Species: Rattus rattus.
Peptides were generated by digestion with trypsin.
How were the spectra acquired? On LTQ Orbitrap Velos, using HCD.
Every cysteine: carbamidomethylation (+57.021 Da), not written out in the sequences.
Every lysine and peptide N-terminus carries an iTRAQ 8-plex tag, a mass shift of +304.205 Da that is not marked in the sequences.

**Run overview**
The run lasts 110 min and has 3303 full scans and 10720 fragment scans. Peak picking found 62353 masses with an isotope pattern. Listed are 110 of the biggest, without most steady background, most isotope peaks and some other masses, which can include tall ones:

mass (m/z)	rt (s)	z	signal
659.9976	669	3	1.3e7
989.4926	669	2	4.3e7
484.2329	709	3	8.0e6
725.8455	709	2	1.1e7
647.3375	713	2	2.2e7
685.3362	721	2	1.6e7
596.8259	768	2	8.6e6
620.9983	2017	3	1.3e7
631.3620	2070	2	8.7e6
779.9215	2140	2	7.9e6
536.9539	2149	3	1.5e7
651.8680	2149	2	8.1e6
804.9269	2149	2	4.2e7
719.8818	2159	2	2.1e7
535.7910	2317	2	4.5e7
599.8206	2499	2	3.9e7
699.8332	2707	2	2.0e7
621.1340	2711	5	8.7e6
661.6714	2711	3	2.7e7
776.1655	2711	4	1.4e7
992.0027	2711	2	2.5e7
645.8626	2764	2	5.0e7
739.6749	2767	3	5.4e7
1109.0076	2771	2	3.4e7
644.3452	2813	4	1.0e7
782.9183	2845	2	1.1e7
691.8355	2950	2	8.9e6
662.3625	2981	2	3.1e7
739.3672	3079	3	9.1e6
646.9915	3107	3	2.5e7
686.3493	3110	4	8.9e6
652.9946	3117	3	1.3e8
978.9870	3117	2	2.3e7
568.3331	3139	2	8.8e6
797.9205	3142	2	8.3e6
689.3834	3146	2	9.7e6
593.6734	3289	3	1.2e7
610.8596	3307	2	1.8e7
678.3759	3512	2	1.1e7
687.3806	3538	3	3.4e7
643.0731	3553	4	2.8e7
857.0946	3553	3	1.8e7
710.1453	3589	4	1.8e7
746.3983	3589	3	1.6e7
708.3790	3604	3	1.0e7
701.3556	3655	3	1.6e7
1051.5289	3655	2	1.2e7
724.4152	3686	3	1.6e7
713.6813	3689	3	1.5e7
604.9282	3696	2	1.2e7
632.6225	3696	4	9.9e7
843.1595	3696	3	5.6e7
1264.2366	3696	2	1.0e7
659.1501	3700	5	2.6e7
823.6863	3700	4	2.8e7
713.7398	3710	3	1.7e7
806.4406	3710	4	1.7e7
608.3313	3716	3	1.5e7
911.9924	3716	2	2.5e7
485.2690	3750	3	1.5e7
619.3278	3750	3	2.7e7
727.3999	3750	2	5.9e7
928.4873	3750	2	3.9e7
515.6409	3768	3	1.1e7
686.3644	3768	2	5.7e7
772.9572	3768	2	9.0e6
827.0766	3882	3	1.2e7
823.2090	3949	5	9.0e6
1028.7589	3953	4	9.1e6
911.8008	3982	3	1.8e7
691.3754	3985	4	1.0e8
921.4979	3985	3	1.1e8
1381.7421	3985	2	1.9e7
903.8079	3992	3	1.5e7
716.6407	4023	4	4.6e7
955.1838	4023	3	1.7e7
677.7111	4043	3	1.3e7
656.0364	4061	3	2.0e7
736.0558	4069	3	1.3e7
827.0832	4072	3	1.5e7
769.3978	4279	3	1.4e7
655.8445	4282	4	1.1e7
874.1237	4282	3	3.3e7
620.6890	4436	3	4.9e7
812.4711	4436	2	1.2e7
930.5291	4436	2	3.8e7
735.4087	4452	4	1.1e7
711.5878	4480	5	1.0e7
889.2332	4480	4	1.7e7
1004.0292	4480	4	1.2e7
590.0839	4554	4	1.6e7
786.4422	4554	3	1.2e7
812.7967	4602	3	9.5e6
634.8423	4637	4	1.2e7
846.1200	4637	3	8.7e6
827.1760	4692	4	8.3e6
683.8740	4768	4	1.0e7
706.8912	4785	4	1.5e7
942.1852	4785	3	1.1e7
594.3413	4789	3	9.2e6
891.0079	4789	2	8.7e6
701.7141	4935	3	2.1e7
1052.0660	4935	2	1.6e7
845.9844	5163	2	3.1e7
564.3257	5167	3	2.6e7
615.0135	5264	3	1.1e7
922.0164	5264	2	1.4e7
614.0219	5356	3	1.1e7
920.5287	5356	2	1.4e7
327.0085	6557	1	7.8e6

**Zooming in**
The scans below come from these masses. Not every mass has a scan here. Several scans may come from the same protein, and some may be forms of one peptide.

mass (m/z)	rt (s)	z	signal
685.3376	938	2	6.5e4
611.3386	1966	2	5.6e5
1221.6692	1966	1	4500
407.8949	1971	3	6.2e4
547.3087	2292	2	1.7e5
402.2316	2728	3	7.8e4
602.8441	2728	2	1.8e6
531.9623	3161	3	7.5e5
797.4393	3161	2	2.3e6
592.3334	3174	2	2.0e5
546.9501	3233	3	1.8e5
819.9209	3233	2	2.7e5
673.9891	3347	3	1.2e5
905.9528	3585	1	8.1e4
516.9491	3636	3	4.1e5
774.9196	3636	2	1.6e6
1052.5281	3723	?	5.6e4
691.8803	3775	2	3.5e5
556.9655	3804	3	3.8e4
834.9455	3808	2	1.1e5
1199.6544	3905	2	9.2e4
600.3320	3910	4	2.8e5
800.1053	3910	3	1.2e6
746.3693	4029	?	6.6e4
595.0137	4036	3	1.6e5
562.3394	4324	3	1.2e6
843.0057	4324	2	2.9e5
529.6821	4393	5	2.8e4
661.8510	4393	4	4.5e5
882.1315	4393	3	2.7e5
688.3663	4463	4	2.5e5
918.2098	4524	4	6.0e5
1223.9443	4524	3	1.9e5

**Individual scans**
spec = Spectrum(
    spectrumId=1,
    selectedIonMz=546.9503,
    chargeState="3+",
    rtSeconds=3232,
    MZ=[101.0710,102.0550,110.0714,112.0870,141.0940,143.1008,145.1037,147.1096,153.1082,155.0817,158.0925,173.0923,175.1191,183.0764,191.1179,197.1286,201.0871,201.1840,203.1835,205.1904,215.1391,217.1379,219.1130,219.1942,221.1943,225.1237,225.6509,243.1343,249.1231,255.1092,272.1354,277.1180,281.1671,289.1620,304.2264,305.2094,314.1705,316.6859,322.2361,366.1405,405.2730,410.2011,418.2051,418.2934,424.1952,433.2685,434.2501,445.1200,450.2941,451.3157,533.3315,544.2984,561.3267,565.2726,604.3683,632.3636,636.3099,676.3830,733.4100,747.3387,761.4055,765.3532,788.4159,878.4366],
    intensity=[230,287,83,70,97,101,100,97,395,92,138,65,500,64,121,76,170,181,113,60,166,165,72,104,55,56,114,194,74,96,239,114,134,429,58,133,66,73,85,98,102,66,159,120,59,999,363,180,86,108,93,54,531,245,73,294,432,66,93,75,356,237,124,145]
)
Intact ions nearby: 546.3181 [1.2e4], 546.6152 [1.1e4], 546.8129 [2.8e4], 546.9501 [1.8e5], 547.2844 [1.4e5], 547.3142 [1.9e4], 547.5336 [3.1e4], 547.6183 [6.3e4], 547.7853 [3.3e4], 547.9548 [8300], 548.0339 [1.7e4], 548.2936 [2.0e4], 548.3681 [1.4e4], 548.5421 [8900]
Match: QQAELEAFENR 0.99
Source protein: Nuclear transcription factor, X-box binding-like 1 (Nfxl1, F1LNF3, Rattus norvegicus)
Explained peaks: 101.0710 (Imm-Q) | 102.0550 (Imm-E) | 112.0870 (Imm-R-NH3) | 158.0925 (y1-NH3) | 173.0923 (internal AE-CO) | 175.1191 (y1) | 183.0764 (internal AE-H2O) | 191.1179 (internal AF-CO) | 201.0871 (internal AE) | 215.1391 (internal EL-CO) | 219.1130 (internal AF) | 225.1237 (internal EL-H2O) | 243.1343 (internal EL) | 249.1231 (internal FE-CO) | 272.1354 (y2-NH3) | 277.1180 (internal FE) | 289.1620 (y2) | 305.2094 (tag ion) | 314.1705 (internal AEL) | 405.2730 (a1) | 418.2051 (y3) | 433.2685 (b1) | 533.3315 (a2) | 544.2984 (b2-NH3) | 561.3267 (b2) | 565.2726 (y4) | 604.3683 (a3) | 632.3636 (b3) | 636.3099 (y5) | 733.4100 (a4) | 747.3387 (y6-H2O) | 761.4055 (b4) | 765.3532 (y6) | 878.4366 (y7)

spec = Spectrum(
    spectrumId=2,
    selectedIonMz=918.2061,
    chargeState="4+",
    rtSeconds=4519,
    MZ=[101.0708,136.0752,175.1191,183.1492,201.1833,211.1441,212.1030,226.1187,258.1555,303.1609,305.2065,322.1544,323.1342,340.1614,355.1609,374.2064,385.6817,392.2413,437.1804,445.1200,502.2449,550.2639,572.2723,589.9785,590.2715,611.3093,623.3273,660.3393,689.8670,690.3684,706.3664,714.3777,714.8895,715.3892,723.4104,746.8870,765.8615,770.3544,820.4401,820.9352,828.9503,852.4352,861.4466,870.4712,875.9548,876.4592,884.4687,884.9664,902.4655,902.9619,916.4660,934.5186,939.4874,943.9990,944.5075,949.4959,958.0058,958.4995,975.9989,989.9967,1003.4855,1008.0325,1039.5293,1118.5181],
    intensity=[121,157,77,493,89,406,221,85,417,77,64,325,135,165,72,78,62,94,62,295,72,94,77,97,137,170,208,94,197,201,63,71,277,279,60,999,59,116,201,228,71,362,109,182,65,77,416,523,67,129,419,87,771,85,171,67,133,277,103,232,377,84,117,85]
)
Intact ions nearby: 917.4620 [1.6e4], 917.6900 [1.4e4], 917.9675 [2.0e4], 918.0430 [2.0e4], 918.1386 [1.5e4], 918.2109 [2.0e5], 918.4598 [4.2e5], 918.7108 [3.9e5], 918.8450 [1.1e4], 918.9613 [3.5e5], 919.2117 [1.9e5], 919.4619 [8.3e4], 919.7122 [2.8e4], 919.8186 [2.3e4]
Match: SSSGM[Oxidation]PIRIENPNQFVPLYTDPQEVLDM[Oxidation]R 0.99
Source protein: Beta-adducin (Add2, Q05764, Rattus norvegicus)
Explained peaks: 101.0708 (Imm-Q) | 136.0752 (Imm-Y) | 175.1191 (y1) | 258.1555 (y2-CH4SO) | 305.2065 (tag ion) | 322.1544 (y2) | 340.1614 (internal PNQ) | 355.1609 (internal PQE) | 374.2064 (internal PLY) | 392.2413 (b1) | 437.1804 (y3) | 502.2449 (y8++) | 550.2639 (y4) | 590.2715 (internal PLYTD) | 623.3273 (b4) | 689.8670 (b10++) | 690.3684 (b10++ M+1) | 706.3664 (b5-CH4SO) | 714.3777 (y6-CH4SO) | 723.4104 (internal PIRIEN) | 746.8870 (b11++) | 770.3544 (b5) | 852.4352 (b13++) | 916.4660 (b14++) | 939.4874 (y8-CH4SO) | 989.9967 (b15++) | 1003.4855 (y8) | 1039.5293 (b16++) | 1118.5181 (y9)

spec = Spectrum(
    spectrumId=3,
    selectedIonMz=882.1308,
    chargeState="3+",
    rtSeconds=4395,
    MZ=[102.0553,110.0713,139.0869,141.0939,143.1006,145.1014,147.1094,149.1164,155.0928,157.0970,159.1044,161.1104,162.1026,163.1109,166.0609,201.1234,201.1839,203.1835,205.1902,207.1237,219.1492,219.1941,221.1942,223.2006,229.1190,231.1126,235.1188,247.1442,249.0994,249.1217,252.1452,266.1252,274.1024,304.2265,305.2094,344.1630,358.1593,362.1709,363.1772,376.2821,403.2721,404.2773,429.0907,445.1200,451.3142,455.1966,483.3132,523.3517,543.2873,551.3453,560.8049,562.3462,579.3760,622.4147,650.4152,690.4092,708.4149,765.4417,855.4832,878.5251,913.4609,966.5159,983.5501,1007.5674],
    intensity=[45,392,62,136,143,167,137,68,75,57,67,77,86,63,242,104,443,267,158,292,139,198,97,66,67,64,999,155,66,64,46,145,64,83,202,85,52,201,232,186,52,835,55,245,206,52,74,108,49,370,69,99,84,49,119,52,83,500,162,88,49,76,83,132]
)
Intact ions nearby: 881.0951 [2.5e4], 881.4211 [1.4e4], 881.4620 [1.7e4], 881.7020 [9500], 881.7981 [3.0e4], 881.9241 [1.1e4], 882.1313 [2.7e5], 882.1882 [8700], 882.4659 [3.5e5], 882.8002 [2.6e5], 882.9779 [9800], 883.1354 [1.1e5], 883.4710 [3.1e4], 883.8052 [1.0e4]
Match: VFVDIEFTGDPHQFEQK 0.99
Source protein: Ubiquitin conjugation factor E4 A (Ube4a, Q6P7A2, Rattus norvegicus)
Explained peaks: 102.0553 (Imm-E) | 110.0713 (Imm-H) | 274.1024 (internal TGD) | 305.2094 (tag ion) | 358.1593 (internal DIE) | 362.1709 (internal FVD) | 363.1772 (internal PHQ) | 376.2821 (a1) | 404.2773 (b1) | 451.3142 (y1) | 523.3517 (a2) | 551.3453 (b2) | 560.8049 (y6++) | 562.3462 (y2-NH3) | 579.3760 (y2) | 622.4147 (a3) | 650.4152 (b3) | 690.4092 (y3-H2O) | 708.4149 (y3) | 765.4417 (b4) | 855.4832 (y4) | 878.5251 (b5) | 966.5159 (y5-NH3) | 983.5501 (y5) | 1007.5674 (b6)

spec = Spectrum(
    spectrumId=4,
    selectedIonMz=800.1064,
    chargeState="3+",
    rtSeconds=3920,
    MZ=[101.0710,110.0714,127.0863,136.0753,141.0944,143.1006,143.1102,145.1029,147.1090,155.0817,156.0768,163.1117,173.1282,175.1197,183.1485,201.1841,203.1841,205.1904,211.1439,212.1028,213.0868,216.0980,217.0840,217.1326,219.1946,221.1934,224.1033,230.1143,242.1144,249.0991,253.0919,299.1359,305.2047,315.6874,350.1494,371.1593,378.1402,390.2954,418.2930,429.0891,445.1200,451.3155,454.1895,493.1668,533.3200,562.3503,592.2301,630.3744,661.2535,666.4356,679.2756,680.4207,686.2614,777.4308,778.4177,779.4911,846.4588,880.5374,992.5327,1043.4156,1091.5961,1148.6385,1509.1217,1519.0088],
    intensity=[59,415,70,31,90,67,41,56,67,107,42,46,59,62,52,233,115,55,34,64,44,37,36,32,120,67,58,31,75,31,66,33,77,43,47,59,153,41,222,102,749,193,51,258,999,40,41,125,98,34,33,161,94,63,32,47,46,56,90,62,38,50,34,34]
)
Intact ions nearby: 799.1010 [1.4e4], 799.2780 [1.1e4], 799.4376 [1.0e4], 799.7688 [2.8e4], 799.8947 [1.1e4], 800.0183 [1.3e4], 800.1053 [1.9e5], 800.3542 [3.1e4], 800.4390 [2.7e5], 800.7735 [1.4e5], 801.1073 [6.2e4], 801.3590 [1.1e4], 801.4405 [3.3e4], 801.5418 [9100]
Match: LDPFSQVGPGSETVTQK 0.99
Source protein: Zinc finger protein 638 (Zfp638, A0ABK0LYF2, Rattus norvegicus)
Explained peaks: 101.0710 (Imm-Q) | 212.1028 (internal GPG) | 224.1033 (internal PGS-H2O) | 242.1144 (internal PGS) | 299.1359 (internal GPGS) | 371.1593 (internal PGSE) | 390.2954 (a1) | 418.2930 (b1) | 451.3155 (y1) | 533.3200 (b2) | 562.3503 (y2-NH3) | 630.3744 (b3) | 680.4207 (y3) | 777.4308 (b4) | 779.4911 (y4) | 846.4588 (b5-H2O) | 880.5374 (y5) | 992.5327 (b6) | 1091.5961 (b7)

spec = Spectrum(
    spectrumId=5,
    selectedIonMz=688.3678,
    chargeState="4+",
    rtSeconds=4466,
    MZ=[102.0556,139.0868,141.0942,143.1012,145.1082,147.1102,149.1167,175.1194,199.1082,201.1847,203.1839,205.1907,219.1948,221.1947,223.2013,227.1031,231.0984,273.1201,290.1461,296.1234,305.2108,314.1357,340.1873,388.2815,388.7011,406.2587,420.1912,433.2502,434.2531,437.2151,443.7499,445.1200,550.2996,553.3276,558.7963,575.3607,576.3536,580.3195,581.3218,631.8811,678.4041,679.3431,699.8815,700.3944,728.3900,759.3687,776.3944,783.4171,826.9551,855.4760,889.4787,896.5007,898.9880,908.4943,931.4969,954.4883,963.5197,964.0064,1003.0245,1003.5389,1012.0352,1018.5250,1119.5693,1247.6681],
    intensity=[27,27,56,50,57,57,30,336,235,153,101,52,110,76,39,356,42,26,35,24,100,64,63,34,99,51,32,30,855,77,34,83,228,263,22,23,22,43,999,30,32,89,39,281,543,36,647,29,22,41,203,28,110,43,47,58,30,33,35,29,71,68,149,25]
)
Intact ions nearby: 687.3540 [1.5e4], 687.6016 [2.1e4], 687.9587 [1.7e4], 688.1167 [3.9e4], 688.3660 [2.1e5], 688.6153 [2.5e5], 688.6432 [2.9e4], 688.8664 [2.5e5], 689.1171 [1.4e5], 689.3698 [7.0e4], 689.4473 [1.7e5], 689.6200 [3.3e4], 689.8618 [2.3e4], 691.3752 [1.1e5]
Match: EFFPESGTKTELPELFDR 0.99
Source protein: Tyrosine--tRNA ligase, mitochondrial (Yars2, Q5I0L3, Rattus norvegicus)
Explained peaks: 102.0556 (Imm-E) | 175.1194 (y1) | 199.1082 (internal PE-CO) | 227.1031 (internal PE) | 231.0984 (internal TE) | 273.1201 (y2-NH3) | 290.1461 (y2) | 296.1234 (internal PES-H2O) | 305.2108 (tag ion) | 314.1357 (internal PES) | 340.1873 (internal ELP) | 388.7011 (y6++) | 406.2587 (a1) | 420.1912 (y3-NH3) | 434.2531 (b1) | 437.2151 (y3) | 550.2996 (y4) | 553.3276 (a2) | 581.3218 (b2) | 678.4041 (internal SGTK) | 679.3431 (y5) | 700.3944 (a3) | 728.3900 (b3) | 759.3687 (y6-NH3) | 776.3944 (y6) | 826.9551 (y11++) | 855.4760 (y12++) | 889.4787 (y7) | 898.9880 (y13++) | 931.4969 (b11++) | 954.4883 (b5) | 963.5197 (y14++) | 964.0064 (y14++ M+1) | 1003.0245 (y15-H2O++) | 1003.5389 (y15-H2O++ M+1) | 1012.0352 (y15++) | 1018.5250 (y8) | 1119.5693 (y9)

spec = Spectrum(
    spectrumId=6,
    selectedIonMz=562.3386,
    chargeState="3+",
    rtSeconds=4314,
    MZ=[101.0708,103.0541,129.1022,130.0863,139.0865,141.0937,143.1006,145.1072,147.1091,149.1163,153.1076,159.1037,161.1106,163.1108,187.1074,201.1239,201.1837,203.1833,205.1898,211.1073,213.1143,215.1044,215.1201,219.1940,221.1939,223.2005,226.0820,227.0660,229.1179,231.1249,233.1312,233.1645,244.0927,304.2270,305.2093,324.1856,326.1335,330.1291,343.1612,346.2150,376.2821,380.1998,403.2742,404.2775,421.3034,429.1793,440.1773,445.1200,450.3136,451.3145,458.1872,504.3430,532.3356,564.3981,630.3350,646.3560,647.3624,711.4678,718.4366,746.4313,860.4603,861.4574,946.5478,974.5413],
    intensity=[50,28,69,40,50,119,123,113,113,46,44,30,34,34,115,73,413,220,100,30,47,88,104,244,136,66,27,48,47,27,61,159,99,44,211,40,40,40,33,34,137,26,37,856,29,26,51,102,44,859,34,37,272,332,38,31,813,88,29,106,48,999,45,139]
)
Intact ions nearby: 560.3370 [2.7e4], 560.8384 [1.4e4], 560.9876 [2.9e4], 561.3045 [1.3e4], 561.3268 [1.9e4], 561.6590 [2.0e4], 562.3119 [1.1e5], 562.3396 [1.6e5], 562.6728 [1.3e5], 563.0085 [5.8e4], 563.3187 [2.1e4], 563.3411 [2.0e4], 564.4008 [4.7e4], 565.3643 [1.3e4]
Match: VQDVDLFIK 0.99
Source protein: O-phosphoseryl-tRNA(Sec) selenium transferase (Sepsecs, A6IJH3, Rattus norvegicus)
Explained peaks: 101.0708 (Imm-Q) | 187.1074 (internal DV-CO) | 201.1239 (internal DL-CO) | 215.1044 (internal DV) | 229.1179 (internal DL) | 244.0927 (internal QD) | 305.2093 (tag ion) | 330.1291 (internal DVD) | 343.1612 (internal QDV) | 376.2821 (a1) | 404.2775 (b1) | 451.3145 (y1) | 458.1872 (internal QDVD) | 504.3430 (a2) | 532.3356 (b2) | 564.3981 (y2) | 630.3350 (b3-NH3) | 647.3624 (b3) | 711.4678 (y3) | 718.4366 (a4) | 746.4313 (b4) | 861.4574 (b5) | 946.5478 (a6) | 974.5413 (b6)

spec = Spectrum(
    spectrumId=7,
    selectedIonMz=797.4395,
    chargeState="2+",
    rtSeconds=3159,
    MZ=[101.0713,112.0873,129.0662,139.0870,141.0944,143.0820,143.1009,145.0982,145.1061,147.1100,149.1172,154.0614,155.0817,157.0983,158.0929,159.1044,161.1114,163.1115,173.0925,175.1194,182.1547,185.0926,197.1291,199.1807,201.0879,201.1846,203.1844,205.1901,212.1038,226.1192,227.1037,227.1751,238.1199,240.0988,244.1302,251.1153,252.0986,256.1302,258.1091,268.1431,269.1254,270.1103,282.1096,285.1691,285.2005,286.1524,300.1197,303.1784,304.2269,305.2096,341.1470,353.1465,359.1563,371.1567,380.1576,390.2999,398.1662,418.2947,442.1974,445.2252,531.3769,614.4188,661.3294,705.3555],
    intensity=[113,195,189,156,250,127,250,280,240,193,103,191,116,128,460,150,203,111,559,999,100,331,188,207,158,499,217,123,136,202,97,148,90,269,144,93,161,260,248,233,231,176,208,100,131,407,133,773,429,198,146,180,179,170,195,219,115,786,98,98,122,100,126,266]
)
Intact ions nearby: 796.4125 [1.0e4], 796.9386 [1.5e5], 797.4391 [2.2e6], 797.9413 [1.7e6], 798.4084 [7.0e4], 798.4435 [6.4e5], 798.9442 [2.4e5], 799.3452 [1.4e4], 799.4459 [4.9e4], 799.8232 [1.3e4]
Match: LITAADTTAEQR 0.90
Source protein: DNA methyltransferase 1-associated protein 1 (Dmap1, F7FQE3, Rattus norvegicus)
Explained peaks: 101.0713 (Imm-Q) | 112.0873 (Imm-R-NH3) | 158.0929 (y1-NH3) | 175.1194 (y1) | 226.1192 (internal TAA-H2O) | 244.1302 (internal TAA) | 258.1091 (internal AAD) | 285.1691 (y2-H2O) | 286.1524 (y2-NH3) | 303.1784 (y2) | 305.2096 (tag ion) | 359.1563 (internal TAAD) | 390.2999 (a1) | 418.2947 (b1) | 531.3769 (b2) | 614.4188 (b3-H2O) | 705.3555 (y6)

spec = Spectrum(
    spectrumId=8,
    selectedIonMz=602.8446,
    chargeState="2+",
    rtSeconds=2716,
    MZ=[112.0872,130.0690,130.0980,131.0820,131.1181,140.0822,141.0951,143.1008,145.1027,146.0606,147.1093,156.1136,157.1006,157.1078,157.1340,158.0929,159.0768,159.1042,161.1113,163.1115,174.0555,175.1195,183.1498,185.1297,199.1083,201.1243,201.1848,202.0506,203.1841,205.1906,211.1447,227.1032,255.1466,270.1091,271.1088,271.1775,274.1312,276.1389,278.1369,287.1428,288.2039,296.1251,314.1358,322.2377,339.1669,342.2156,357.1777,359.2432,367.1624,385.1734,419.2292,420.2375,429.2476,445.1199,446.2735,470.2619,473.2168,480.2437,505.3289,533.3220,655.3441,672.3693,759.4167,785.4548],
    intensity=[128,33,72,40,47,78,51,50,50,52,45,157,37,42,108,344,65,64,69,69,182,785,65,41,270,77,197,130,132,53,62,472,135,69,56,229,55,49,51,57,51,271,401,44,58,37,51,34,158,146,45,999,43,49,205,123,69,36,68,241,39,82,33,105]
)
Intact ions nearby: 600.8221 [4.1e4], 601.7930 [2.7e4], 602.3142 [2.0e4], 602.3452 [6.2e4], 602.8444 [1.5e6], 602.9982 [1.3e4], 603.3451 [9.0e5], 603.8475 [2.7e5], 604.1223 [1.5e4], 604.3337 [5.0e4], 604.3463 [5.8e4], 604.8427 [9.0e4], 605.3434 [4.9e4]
Match: DLPESALR 0.99
Source protein: Bifunctional purine biosynthesis protein ATIC (Atic, O35567, Rattus norvegicus)
Explained peaks: 112.0872 (Imm-R-NH3) | 131.0820 (internal SA-CO) | 157.1078 (y1-H2O) | 157.1340 (internal AL-CO) | 158.0929 (y1-NH3) | 159.0768 (internal SA) | 175.1195 (y1) | 183.1498 (internal LP-CO) | 185.1297 (internal AL) | 199.1083 (internal PE-CO) | 211.1447 (internal LP) | 227.1032 (internal PE) | 271.1775 (y2-NH3) | 288.2039 (y2) | 296.1251 (internal PES-H2O) | 314.1358 (internal PES) | 342.2156 (y3-NH3) | 359.2432 (y3) | 385.1734 (internal PESA) | 420.2375 (b1) | 429.2476 (y4-NH3) | 446.2735 (y4) | 505.3289 (a2) | 533.3220 (b2) | 655.3441 (y6-NH3) | 672.3693 (y6) | 759.4167 (b4) | 785.4548 (y7)

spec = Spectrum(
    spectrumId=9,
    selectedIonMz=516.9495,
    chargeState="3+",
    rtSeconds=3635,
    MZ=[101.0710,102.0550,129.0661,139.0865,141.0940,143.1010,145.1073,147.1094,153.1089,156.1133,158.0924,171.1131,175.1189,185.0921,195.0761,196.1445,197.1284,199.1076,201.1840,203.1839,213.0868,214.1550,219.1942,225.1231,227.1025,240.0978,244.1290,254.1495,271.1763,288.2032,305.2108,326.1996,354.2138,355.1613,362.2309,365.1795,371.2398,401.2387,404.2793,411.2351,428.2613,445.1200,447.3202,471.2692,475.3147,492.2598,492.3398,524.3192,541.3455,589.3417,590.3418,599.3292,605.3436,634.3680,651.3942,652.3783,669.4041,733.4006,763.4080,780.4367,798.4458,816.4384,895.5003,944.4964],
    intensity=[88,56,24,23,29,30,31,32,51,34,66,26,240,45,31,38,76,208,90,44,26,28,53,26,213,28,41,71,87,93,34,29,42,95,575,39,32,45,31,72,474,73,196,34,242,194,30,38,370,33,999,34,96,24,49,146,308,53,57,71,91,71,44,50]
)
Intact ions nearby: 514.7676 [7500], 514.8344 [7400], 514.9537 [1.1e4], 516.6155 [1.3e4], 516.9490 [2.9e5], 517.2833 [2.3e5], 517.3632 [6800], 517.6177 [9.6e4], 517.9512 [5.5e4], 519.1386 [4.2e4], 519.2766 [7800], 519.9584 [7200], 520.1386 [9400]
Match: GLDPEQLGM[Oxidation]LR 0.99
Source protein: Signal transducer and activator of transcription (Stat2, Q5XI26, Rattus norvegicus)
Explained peaks: 101.0710 (Imm-Q) | 102.0550 (Imm-E) | 158.0924 (y1-NH3) | 171.1131 (internal LG) | 175.1189 (y1) | 185.0921 (internal DP-CO) | 199.1076 (internal PE-CO) | 213.0868 (internal DP) | 227.1025 (internal PE) | 271.1763 (y2-NH3) | 288.2032 (y2) | 305.2108 (tag ion) | 355.1613 (internal PEQ) | 362.2309 (b1) | 371.2398 (y3-CH4SO) | 428.2613 (y4-CH4SO) | 447.3202 (a2) | 475.3147 (b2) | 492.2598 (y4) | 541.3455 (y5-CH4SO) | 590.3418 (b3) | 605.3436 (y5) | 669.4041 (y6-CH4SO) | 733.4006 (y6) | 798.4458 (y7-CH4SO) | 816.4384 (b5) | 895.5003 (y8-CH4SO) | 944.4964 (b6)

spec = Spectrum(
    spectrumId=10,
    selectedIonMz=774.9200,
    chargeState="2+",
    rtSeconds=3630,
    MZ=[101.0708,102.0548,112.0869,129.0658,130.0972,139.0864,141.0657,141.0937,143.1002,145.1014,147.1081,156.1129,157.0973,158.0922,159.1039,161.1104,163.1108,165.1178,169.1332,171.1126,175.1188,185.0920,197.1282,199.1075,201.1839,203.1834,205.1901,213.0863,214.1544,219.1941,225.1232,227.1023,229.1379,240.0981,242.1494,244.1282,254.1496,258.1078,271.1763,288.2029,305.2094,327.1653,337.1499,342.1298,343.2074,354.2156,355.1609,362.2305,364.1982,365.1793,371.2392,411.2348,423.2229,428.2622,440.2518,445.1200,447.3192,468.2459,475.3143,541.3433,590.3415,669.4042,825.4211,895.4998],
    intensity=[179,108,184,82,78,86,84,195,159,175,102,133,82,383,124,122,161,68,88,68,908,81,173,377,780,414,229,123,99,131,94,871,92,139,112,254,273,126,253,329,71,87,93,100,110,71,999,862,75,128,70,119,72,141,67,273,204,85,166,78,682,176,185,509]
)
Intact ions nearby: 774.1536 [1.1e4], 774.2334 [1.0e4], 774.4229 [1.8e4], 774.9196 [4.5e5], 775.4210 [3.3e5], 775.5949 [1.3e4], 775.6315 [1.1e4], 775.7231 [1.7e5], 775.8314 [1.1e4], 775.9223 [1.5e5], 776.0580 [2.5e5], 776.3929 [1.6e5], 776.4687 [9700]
The same neutral mass as scan 9, at another charge and at about the same time. Shared peaks include that scan's b1, b2, b3, y1 and y2.
Match: GLDPEQLGM[Oxidation]LR 0.99
Source protein: Signal transducer and activator of transcription (Stat2, Q5XI26, Rattus norvegicus)
Explained peaks: 101.0708 (Imm-Q) | 102.0548 (Imm-E) | 112.0869 (Imm-R-NH3) | 158.0922 (y1-NH3) | 175.1188 (y1) | 271.1763 (y2-NH3) | 288.2029 (y2) | 305.2094 (tag ion) | 337.1499 (internal PEQ-H2O) | 342.1298 (internal DPE) | 355.1609 (internal PEQ) | 362.2305 (b1) | 371.2392 (y3-CH4SO) | 428.2622 (y4-CH4SO) | 447.3192 (a2) | 468.2459 (internal PEQL) | 475.3143 (b2) | 541.3433 (y5-CH4SO) | 590.3415 (b3) | 669.4042 (y6-CH4SO) | 895.4998 (y8-CH4SO)

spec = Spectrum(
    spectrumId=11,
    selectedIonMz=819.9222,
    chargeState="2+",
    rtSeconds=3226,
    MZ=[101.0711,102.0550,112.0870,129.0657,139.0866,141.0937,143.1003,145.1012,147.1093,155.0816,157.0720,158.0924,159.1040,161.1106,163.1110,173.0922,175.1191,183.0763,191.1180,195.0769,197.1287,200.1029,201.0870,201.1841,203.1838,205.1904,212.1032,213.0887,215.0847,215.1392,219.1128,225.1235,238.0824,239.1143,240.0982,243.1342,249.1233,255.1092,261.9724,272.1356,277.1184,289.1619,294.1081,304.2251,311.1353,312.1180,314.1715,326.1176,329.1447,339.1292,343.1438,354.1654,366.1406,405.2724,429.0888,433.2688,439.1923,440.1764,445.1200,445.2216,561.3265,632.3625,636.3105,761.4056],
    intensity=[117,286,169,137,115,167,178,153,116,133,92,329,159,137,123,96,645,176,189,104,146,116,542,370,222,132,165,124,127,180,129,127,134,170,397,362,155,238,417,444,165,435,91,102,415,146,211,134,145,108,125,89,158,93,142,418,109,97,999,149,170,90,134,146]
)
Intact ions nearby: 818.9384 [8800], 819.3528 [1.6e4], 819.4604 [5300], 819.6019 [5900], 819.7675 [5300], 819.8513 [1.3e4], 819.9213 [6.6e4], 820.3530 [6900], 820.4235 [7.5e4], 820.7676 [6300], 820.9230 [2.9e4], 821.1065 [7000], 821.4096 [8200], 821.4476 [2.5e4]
Same neutral mass as scan 1, at another charge and at about the same time. The peaks in common include that scan's b1, b2, b3, b4, y1, y2 and y5.
Match: QQAELEAFENR 0.99
Source protein: Nuclear transcription factor, X-box binding-like 1 (Nfxl1, F1LNF3, Rattus norvegicus)
Explained peaks: 101.0711 (Imm-Q) | 102.0550 (Imm-E) | 112.0870 (Imm-R-NH3) | 158.0924 (y1-NH3) | 175.1191 (y1) | 272.1356 (y2-NH3) | 289.1619 (y2) | 311.1353 (internal QAE-H2O) | 314.1715 (internal AEL) | 329.1447 (internal QAE) | 405.2724 (a1) | 433.2688 (b1) | 561.3265 (b2) | 632.3625 (b3) | 636.3105 (y5) | 761.4056 (b4)

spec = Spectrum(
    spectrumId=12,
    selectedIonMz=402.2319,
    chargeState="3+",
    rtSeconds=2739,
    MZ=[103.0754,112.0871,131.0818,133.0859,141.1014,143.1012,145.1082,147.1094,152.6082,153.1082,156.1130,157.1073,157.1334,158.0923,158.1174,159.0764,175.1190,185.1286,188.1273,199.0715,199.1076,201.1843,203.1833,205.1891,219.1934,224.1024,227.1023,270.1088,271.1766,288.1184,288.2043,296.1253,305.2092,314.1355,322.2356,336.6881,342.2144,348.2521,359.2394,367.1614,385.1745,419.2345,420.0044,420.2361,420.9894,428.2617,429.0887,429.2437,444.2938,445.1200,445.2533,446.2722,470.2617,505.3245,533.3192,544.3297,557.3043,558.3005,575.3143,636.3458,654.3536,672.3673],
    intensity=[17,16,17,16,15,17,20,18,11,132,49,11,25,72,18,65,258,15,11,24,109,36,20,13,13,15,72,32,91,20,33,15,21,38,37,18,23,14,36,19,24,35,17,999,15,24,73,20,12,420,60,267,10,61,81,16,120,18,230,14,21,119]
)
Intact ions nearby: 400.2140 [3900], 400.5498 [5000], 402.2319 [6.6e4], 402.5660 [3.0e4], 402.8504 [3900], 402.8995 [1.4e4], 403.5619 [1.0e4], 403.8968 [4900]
The same neutral mass as scan 8, at another charge and at about the same time. Shared peaks include scan 8's b1, b2, y1, y2, y3, y4 and y6.
Match: DLPESALR 0.99
Source protein: Bifunctional purine biosynthesis protein ATIC (Atic, O35567, Rattus norvegicus)
Explained peaks: 112.0871 (Imm-R-NH3) | 131.0818 (internal SA-CO) | 157.1073 (y1-H2O) | 157.1334 (internal AL-CO) | 158.0923 (y1-NH3) | 159.0764 (internal SA) | 175.1190 (y1) | 185.1286 (internal AL) | 199.1076 (internal PE-CO) | 227.1023 (internal PE) | 270.1088 (internal ESA-H2O) | 271.1766 (y2-NH3) | 288.1184 (internal ESA) | 288.2043 (y2) | 296.1253 (internal PES-H2O) | 305.2092 (tag ion) | 314.1355 (internal PES) | 336.6881 (y6++) | 342.2144 (y3-NH3) | 359.2394 (y3) | 385.1745 (internal PESA) | 420.2361 (b1) | 428.2617 (y4-H2O) | 429.2437 (y4-NH3) | 446.2722 (y4) | 505.3245 (a2) | 533.3192 (b2) | 557.3043 (y5-H2O) | 558.3005 (y5-H2O M+1) | 575.3143 (y5) | 654.3536 (y6-H2O) | 672.3673 (y6)

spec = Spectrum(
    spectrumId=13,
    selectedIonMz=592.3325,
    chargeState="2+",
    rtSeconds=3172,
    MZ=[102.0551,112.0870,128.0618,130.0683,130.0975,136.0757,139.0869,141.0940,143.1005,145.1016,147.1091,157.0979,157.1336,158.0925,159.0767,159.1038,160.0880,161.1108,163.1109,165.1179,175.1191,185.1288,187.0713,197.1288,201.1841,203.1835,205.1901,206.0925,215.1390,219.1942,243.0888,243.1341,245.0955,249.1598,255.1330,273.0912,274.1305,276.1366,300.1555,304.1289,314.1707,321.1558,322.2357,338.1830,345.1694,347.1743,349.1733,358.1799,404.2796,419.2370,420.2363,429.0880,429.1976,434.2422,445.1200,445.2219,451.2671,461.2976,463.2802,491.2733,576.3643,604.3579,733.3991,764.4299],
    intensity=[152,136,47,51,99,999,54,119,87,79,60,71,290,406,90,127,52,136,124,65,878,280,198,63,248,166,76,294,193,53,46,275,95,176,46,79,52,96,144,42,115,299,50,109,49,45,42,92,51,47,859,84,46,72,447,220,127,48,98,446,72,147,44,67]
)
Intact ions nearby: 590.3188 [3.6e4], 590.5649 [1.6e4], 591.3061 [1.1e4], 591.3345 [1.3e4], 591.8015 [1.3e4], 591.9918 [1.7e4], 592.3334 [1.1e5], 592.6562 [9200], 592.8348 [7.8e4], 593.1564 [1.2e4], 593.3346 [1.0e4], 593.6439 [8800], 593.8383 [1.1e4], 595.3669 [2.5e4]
Match: DAIELYR 0.80 or DALELYR 0.20
The I/L forms fit the peaks equally well.
Source protein: WD repeat-containing protein 35 (Wdr35, A6N6J5, Rattus norvegicus) (or a close relative)
Explained peaks for the leading candidate: 102.0551 (Imm-E) | 112.0870 (Imm-R-NH3) | 136.0757 (Imm-Y) | 157.1336 (internal AI-CO) | 158.0925 (y1-NH3) | 175.1191 (y1) | 185.1288 (internal AI) | 215.1390 (internal IE-CO) | 243.1341 (internal IE) | 314.1707 (internal AIE) | 321.1558 (y2-NH3) | 338.1830 (y2) | 420.2363 (b1) | 434.2422 (y3-NH3) | 451.2671 (y3) | 463.2802 (a2) | 491.2733 (b2) | 576.3643 (a3) | 604.3579 (b3) | 733.3991 (b4) | 764.4299 (y6)

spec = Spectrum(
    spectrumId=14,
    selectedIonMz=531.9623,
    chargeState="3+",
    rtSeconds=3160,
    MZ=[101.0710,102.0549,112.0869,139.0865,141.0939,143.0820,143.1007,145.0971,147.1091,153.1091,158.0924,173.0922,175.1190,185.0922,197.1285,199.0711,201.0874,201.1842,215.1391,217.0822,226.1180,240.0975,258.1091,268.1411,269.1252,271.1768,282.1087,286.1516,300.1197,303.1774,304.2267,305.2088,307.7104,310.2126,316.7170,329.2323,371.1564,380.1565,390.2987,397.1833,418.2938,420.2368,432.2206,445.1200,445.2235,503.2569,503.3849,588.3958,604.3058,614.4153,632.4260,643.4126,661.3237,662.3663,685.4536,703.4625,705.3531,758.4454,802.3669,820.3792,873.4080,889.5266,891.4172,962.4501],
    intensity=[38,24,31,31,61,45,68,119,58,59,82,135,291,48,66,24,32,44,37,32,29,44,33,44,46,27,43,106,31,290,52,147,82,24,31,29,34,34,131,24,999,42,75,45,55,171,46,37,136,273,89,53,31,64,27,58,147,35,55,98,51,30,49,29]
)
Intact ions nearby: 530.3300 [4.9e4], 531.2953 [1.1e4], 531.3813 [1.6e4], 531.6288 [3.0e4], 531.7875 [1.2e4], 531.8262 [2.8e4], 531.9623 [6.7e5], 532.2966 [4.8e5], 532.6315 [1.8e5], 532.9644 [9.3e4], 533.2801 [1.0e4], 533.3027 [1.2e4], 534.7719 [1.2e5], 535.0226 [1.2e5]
Same neutral mass as scan 7, at another charge and at about the same time. Shared peaks include scan 7's b1, y1, y2 and y6.
Match: LITAADTTAEQR 0.99
Source protein: DNA methyltransferase 1-associated protein 1 (Dmap1, F7FQE3, Rattus norvegicus)
Explained peaks: 101.0710 (Imm-Q) | 102.0549 (Imm-E) | 112.0869 (Imm-R-NH3) | 143.0820 (internal AA) | 145.0971 (internal TA-CO) | 158.0924 (y1-NH3) | 173.0922 (internal TA) | 175.1190 (y1) | 197.1285 (internal IT-H2O) | 199.0711 (internal DT-H2O) | 201.0874 (internal AE) | 215.1391 (internal IT) | 217.0822 (internal DT) | 240.0975 (internal EQ-H2O) | 258.1091 (internal EQ) | 286.1516 (y2-NH3) | 303.1774 (y2) | 305.2088 (tag ion) | 390.2987 (a1) | 418.2938 (b1) | 432.2206 (y3) | 503.2569 (y4) | 503.3849 (a2) | 604.3058 (y5) | 614.4153 (b3-H2O) | 632.4260 (b3) | 685.4536 (b4-H2O) | 703.4625 (b4) | 705.3531 (y6) | 802.3669 (y7-H2O) | 820.3792 (y7) | 873.4080 (y8-H2O) | 889.5266 (b6) | 891.4172 (y8) | 962.4501 (y9)

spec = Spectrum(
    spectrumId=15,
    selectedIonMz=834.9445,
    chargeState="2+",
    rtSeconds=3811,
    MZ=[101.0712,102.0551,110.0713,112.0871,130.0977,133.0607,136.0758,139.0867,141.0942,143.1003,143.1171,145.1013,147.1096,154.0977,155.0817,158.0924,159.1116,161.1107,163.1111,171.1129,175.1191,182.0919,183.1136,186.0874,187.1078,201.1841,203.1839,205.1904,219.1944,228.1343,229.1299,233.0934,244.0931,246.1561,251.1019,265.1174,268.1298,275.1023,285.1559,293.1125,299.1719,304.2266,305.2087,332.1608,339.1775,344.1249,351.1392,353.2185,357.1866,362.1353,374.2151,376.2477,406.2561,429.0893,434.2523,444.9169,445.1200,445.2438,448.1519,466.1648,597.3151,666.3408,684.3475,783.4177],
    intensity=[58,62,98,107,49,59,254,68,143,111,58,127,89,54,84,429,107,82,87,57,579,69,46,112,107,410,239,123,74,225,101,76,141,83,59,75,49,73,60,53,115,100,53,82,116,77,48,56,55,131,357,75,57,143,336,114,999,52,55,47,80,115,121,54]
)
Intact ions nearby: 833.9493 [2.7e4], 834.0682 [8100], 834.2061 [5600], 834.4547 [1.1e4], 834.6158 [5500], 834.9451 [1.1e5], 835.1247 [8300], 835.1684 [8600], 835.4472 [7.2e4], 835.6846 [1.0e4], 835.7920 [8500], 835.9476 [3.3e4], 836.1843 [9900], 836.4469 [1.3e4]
Match: EYSVLNAVDQAR 0.99
Source protein: Utrophin (Utrn, G3V7L1, Rattus norvegicus)
Explained peaks: 101.0712 (Imm-Q) | 102.0551 (Imm-E) | 112.0871 (Imm-R-NH3) | 136.0758 (Imm-Y) | 158.0924 (y1-NH3) | 175.1191 (y1) | 229.1299 (y2-NH3) | 246.1561 (y2) | 285.1559 (internal NAV) | 299.1719 (internal LNA) | 305.2087 (tag ion) | 357.1866 (y3-NH3) | 374.2151 (y3) | 406.2561 (a1) | 434.2523 (b1) | 597.3151 (b2) | 666.3408 (b3-H2O) | 684.3475 (b3) | 783.4177 (b4)

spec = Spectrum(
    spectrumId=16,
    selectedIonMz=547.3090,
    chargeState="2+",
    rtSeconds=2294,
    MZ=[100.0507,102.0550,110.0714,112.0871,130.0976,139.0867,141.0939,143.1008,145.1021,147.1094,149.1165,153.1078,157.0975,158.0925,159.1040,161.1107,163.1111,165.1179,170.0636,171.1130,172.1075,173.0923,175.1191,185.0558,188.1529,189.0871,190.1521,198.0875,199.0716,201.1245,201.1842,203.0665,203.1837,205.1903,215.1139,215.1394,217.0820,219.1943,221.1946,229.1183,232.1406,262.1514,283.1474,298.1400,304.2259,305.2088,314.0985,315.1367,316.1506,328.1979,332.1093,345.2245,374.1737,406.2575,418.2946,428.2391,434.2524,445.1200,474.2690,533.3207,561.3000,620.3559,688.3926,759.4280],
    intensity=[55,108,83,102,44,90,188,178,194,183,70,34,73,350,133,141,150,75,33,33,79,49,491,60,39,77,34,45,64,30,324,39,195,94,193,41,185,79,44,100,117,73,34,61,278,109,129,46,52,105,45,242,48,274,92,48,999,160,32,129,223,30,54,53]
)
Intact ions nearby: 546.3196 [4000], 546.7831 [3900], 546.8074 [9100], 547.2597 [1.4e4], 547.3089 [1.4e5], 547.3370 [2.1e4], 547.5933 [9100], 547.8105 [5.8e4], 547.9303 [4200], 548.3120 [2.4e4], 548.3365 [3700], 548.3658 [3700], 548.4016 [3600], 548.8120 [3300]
Match: LDSELGR 0.99
Source protein: Gamma-tubulin complex component (Tubgcp2, A6HXD6, Rattus norvegicus)
Explained peaks: 102.0550 (Imm-E) | 112.0871 (Imm-R-NH3) | 158.0925 (y1-NH3) | 175.1191 (y1) | 215.1139 (y2-NH3) | 232.1406 (y2) | 305.2088 (tag ion) | 314.0985 (internal DSE-H2O) | 328.1979 (y3-NH3) | 332.1093 (internal DSE) | 345.2245 (y3) | 418.2946 (b1) | 474.2690 (y4) | 533.3207 (b2) | 561.3000 (y5) | 620.3559 (b3)

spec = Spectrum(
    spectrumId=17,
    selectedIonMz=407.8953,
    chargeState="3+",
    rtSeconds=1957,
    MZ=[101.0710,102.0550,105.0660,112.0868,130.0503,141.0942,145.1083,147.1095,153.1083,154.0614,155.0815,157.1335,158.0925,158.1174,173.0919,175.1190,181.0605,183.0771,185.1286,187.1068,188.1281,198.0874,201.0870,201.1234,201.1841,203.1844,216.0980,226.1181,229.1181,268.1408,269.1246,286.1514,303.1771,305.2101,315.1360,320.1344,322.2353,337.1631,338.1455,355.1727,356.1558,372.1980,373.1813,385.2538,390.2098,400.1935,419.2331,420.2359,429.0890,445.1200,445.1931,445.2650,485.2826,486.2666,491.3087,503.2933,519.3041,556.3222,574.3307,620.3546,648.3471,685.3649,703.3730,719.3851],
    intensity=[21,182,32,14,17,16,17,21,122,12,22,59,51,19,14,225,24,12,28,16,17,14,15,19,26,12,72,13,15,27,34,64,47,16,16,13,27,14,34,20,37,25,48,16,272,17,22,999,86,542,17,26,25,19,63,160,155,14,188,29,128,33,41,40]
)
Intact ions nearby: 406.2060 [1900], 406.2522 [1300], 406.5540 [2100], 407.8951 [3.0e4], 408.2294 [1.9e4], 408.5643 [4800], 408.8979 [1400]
Match: DVEALSQR 0.99
Source protein: Myosin-10 (Myh10, Q9JLT0, Rattus norvegicus)
Explained peaks: 101.0710 (Imm-Q) | 102.0550 (Imm-E) | 112.0868 (Imm-R-NH3) | 157.1335 (internal AL-CO) | 158.0925 (y1-NH3) | 173.0919 (internal EA-CO) | 175.1190 (y1) | 183.0771 (internal EA-H2O) | 185.1286 (internal AL) | 198.0874 (internal SQ-H2O) | 201.0870 (internal EA) | 201.1234 (internal LS) | 216.0980 (internal SQ) | 229.1181 (internal VE) | 286.1514 (y2-NH3) | 303.1771 (y2) | 305.2101 (tag ion) | 372.1980 (y3-H2O) | 373.1813 (y3-NH3) | 390.2098 (y3) | 420.2359 (b1) | 485.2826 (y4-H2O) | 486.2666 (y4-NH3) | 491.3087 (a2) | 503.2933 (y4) | 519.3041 (b2) | 556.3222 (y5-H2O) | 574.3307 (y5) | 620.3546 (a3) | 648.3471 (b3) | 685.3649 (y6-H2O) | 703.3730 (y6) | 719.3851 (b4)

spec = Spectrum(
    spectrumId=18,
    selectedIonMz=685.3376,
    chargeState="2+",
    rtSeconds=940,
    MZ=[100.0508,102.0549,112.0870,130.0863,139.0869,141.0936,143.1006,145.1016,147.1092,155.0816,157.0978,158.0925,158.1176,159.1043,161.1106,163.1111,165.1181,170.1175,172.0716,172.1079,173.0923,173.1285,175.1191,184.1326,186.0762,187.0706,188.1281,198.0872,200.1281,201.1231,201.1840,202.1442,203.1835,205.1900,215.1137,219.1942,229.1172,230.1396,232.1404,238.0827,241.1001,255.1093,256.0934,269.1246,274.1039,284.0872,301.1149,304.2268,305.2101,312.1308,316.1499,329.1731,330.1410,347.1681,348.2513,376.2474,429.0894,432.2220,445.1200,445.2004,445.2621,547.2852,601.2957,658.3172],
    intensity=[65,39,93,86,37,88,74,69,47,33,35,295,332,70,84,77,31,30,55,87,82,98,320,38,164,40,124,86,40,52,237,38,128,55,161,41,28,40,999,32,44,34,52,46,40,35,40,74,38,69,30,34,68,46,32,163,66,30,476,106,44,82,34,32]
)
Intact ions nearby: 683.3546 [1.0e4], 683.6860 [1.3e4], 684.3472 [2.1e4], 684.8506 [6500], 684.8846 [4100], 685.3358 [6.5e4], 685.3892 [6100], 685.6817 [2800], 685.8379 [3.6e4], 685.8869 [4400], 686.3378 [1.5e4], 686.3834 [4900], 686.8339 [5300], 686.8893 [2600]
Match: AM[Oxidation]NGESLDGR 0.99
Source protein: RNA-binding protein 3 (Rbm3, Q925G0, Rattus norvegicus)
Explained peaks: 102.0549 (Imm-E) | 112.0870 (Imm-R-NH3) | 158.0925 (y1-NH3) | 175.1191 (y1) | 215.1137 (y2-NH3) | 232.1404 (y2) | 256.0934 (internal GES-H2O) | 274.1039 (internal GES) | 301.1149 (internal NGE) | 305.2101 (tag ion) | 316.1499 (internal SLD) | 330.1410 (y3-NH3) | 347.1681 (y3) | 348.2513 (a1) | 376.2474 (b1) | 445.2004 (internal ESLD) | 547.2852 (y5) | 658.3172 (y6-H2O)

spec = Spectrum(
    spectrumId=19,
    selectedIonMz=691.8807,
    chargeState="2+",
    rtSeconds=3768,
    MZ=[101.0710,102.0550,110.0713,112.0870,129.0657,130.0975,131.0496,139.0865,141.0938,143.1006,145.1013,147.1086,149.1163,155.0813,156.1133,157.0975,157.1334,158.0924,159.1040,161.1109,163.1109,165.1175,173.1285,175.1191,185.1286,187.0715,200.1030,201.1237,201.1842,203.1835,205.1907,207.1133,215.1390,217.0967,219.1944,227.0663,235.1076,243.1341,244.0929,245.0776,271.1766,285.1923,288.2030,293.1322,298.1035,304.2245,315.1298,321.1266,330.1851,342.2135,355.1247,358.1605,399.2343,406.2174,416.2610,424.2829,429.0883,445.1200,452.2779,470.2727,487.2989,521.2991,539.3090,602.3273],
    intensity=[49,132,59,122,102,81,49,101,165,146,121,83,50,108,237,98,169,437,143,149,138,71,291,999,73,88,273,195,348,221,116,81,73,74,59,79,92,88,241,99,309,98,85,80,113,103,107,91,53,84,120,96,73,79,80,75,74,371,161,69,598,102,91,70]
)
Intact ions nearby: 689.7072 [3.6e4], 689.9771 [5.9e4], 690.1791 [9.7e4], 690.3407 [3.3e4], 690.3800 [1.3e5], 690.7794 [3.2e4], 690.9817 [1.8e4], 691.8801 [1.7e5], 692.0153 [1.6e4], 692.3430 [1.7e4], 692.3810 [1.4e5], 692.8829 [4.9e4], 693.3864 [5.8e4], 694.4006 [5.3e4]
Match: FSLEDAGALR 0.99
Source protein: V-set and immunoglobulin domain containing 10 (Vsig10, A0A0G2K994, Rattus norvegicus)
Explained peaks: 102.0550 (Imm-E) | 112.0870 (Imm-R-NH3) | 158.0924 (y1-NH3) | 175.1191 (y1) | 200.1030 (internal AGA) | 244.0929 (internal DAG) | 271.1766 (y2-NH3) | 288.2030 (y2) | 315.1298 (internal DAGA) | 342.2135 (y3-NH3) | 358.1605 (internal LED) | 399.2343 (y4-NH3) | 416.2610 (y4) | 424.2829 (a1) | 452.2779 (b1) | 470.2727 (y5-NH3) | 487.2989 (y5) | 521.2991 (b2-H2O) | 539.3090 (b2) | 602.3273 (y6)

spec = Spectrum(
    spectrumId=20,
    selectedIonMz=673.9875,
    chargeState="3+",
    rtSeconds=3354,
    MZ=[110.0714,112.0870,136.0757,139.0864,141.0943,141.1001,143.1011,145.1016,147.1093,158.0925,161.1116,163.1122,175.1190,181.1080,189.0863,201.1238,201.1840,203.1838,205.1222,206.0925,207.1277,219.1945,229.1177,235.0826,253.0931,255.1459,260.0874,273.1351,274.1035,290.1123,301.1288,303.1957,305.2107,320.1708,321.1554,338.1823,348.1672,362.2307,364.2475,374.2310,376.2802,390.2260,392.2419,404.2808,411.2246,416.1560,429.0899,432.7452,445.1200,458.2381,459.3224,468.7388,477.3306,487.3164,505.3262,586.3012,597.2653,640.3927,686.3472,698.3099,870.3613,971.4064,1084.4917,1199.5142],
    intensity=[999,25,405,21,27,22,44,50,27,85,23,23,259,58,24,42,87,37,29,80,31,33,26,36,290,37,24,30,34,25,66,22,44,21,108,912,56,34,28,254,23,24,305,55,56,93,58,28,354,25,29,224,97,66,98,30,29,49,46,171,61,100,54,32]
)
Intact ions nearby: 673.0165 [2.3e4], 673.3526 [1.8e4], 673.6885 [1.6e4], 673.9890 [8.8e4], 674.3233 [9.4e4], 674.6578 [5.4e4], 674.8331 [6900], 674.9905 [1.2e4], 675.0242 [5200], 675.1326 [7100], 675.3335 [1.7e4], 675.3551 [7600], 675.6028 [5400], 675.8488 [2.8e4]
Match: no confident match

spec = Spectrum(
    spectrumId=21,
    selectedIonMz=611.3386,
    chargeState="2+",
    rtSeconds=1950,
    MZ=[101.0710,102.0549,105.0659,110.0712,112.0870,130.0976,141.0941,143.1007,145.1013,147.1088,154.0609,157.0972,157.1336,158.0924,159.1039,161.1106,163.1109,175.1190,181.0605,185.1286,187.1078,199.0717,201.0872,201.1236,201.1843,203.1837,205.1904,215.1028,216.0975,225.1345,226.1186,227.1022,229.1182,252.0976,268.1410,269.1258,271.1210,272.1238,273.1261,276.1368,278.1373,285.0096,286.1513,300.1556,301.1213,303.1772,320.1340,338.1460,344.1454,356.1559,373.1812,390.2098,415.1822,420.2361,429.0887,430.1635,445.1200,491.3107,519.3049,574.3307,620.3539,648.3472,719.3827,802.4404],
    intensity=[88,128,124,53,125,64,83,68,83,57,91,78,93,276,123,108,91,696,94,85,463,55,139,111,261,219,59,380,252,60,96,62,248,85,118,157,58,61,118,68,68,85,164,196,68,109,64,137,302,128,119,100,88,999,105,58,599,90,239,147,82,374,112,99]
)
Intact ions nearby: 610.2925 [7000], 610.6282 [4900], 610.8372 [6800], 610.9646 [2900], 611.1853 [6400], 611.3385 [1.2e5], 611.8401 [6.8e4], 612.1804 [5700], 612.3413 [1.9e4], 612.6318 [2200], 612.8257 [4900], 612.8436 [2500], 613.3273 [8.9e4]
The same neutral mass as scan 17, in a different charge state and at about the same time. The peaks in common include scan 17's b1, b2, b3, b4, y1, y2, y3 and y5.
Match: DVEALSQR 0.99
Source protein: Myosin-10 (Myh10, Q9JLT0, Rattus norvegicus)
Explained peaks: 101.0710 (Imm-Q) | 102.0549 (Imm-E) | 112.0870 (Imm-R-NH3) | 158.0924 (y1-NH3) | 175.1190 (y1) | 286.1513 (y2-NH3) | 300.1556 (internal VEA) | 303.1772 (y2) | 373.1812 (y3-NH3) | 390.2098 (y3) | 420.2361 (b1) | 491.3107 (a2) | 519.3049 (b2) | 574.3307 (y5) | 620.3539 (a3) | 648.3472 (b3) | 719.3827 (b4) | 802.4404 (y7)

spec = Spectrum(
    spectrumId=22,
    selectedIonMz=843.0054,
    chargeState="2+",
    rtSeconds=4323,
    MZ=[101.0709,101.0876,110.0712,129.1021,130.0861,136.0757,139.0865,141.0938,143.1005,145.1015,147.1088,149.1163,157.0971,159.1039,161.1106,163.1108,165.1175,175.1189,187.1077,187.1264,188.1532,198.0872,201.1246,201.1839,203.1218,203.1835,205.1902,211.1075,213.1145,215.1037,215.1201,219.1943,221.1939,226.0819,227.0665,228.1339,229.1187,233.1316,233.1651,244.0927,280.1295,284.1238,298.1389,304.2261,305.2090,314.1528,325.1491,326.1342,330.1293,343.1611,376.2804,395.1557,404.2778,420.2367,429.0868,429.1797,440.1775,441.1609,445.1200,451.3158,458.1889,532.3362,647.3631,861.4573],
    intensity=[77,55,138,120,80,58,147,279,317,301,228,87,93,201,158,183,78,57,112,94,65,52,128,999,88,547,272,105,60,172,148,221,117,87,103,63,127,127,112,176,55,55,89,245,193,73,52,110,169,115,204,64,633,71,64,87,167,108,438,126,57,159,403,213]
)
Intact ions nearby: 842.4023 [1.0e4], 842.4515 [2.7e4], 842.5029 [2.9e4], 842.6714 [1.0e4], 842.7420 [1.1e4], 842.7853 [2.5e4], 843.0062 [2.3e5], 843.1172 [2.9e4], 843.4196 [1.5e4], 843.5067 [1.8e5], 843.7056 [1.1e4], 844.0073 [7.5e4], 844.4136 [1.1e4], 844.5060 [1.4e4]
Same neutral mass as scan 6, in a different charge state and at about the same time. Shared peaks include scan 6's b1, b2, b3, b5 and y1.
Match: VQDVDLFIK 0.99
Source protein: O-phosphoseryl-tRNA(Sec) selenium transferase (Sepsecs, A6IJH3, Rattus norvegicus)
Explained peaks: 101.0709 (Imm-Q) | 305.2090 (tag ion) | 376.2804 (a1) | 404.2778 (b1) | 451.3158 (y1) | 532.3362 (b2) | 647.3631 (b3) | 861.4573 (b5)

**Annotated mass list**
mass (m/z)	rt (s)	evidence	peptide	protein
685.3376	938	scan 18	AM[Oxidation]NGESLDGR	Rbm3
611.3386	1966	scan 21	DVEALSQR	Myh10
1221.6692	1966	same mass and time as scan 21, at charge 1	DVEALSQR	Myh10
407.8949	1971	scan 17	DVEALSQR	Myh10
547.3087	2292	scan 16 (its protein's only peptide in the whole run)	LDSELGR	Tubgcp2 (rests on one peptide)
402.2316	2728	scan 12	DLPESALR	Atic
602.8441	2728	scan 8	DLPESALR	Atic
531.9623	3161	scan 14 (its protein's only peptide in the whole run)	LITAADTTAEQR	Dmap1 (rests on one peptide)
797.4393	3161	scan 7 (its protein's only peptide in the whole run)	LITAADTTAEQR	Dmap1 (rests on one peptide)
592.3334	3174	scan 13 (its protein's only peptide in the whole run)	DAIELYR (I or L uncertain)	Wdr35 (or a close relative) (rests on one peptide)
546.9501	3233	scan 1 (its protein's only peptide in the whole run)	QQAELEAFENR	Nfxl1 (rests on one peptide)
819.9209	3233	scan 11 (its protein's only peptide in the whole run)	QQAELEAFENR	Nfxl1 (rests on one peptide)
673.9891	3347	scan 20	unlabelled	-
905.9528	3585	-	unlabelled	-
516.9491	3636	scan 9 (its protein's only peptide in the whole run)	GLDPEQLGM[Oxidation]LR	Stat2 (rests on one peptide)
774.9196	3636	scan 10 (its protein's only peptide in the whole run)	GLDPEQLGM[Oxidation]LR	Stat2 (rests on one peptide)
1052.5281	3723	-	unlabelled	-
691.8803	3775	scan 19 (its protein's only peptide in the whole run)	FSLEDAGALR	Vsig10 (rests on one peptide)
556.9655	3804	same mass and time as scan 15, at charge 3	EYSVLNAVDQAR	Utrn
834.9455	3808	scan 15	EYSVLNAVDQAR	Utrn
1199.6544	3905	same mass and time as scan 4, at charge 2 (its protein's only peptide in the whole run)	LDPFSQVGPGSETVTQK	Zfp638 (rests on one peptide)
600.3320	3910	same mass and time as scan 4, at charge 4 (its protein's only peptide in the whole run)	LDPFSQVGPGSETVTQK	Zfp638 (rests on one peptide)
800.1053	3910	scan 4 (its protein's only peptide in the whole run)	LDPFSQVGPGSETVTQK	Zfp638 (rests on one peptide)
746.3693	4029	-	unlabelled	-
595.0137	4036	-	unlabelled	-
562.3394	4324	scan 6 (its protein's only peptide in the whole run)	VQDVDLFIK	Sepsecs (rests on one peptide)
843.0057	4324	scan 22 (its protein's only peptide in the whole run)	VQDVDLFIK	Sepsecs (rests on one peptide)
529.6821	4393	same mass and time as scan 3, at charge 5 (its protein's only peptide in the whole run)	VFVDIEFTGDPHQFEQK	Ube4a (rests on one peptide)
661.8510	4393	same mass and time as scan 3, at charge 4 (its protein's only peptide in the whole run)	VFVDIEFTGDPHQFEQK	Ube4a (rests on one peptide)
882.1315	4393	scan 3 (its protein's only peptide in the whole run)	VFVDIEFTGDPHQFEQK	Ube4a (rests on one peptide)
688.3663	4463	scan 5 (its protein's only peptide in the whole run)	EFFPESGTKTELPELFDR	Yars2 (rests on one peptide)
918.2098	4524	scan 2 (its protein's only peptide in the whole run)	SSSGM[Oxidation]PIRIENPNQFVPLYTDPQEVLDM[Oxidation]R	Add2 (rests on one peptide)
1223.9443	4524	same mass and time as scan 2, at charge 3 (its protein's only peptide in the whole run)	SSSGM[Oxidation]PIRIENPNQFVPLYTDPQEVLDM[Oxidation]R	Add2 (rests on one peptide)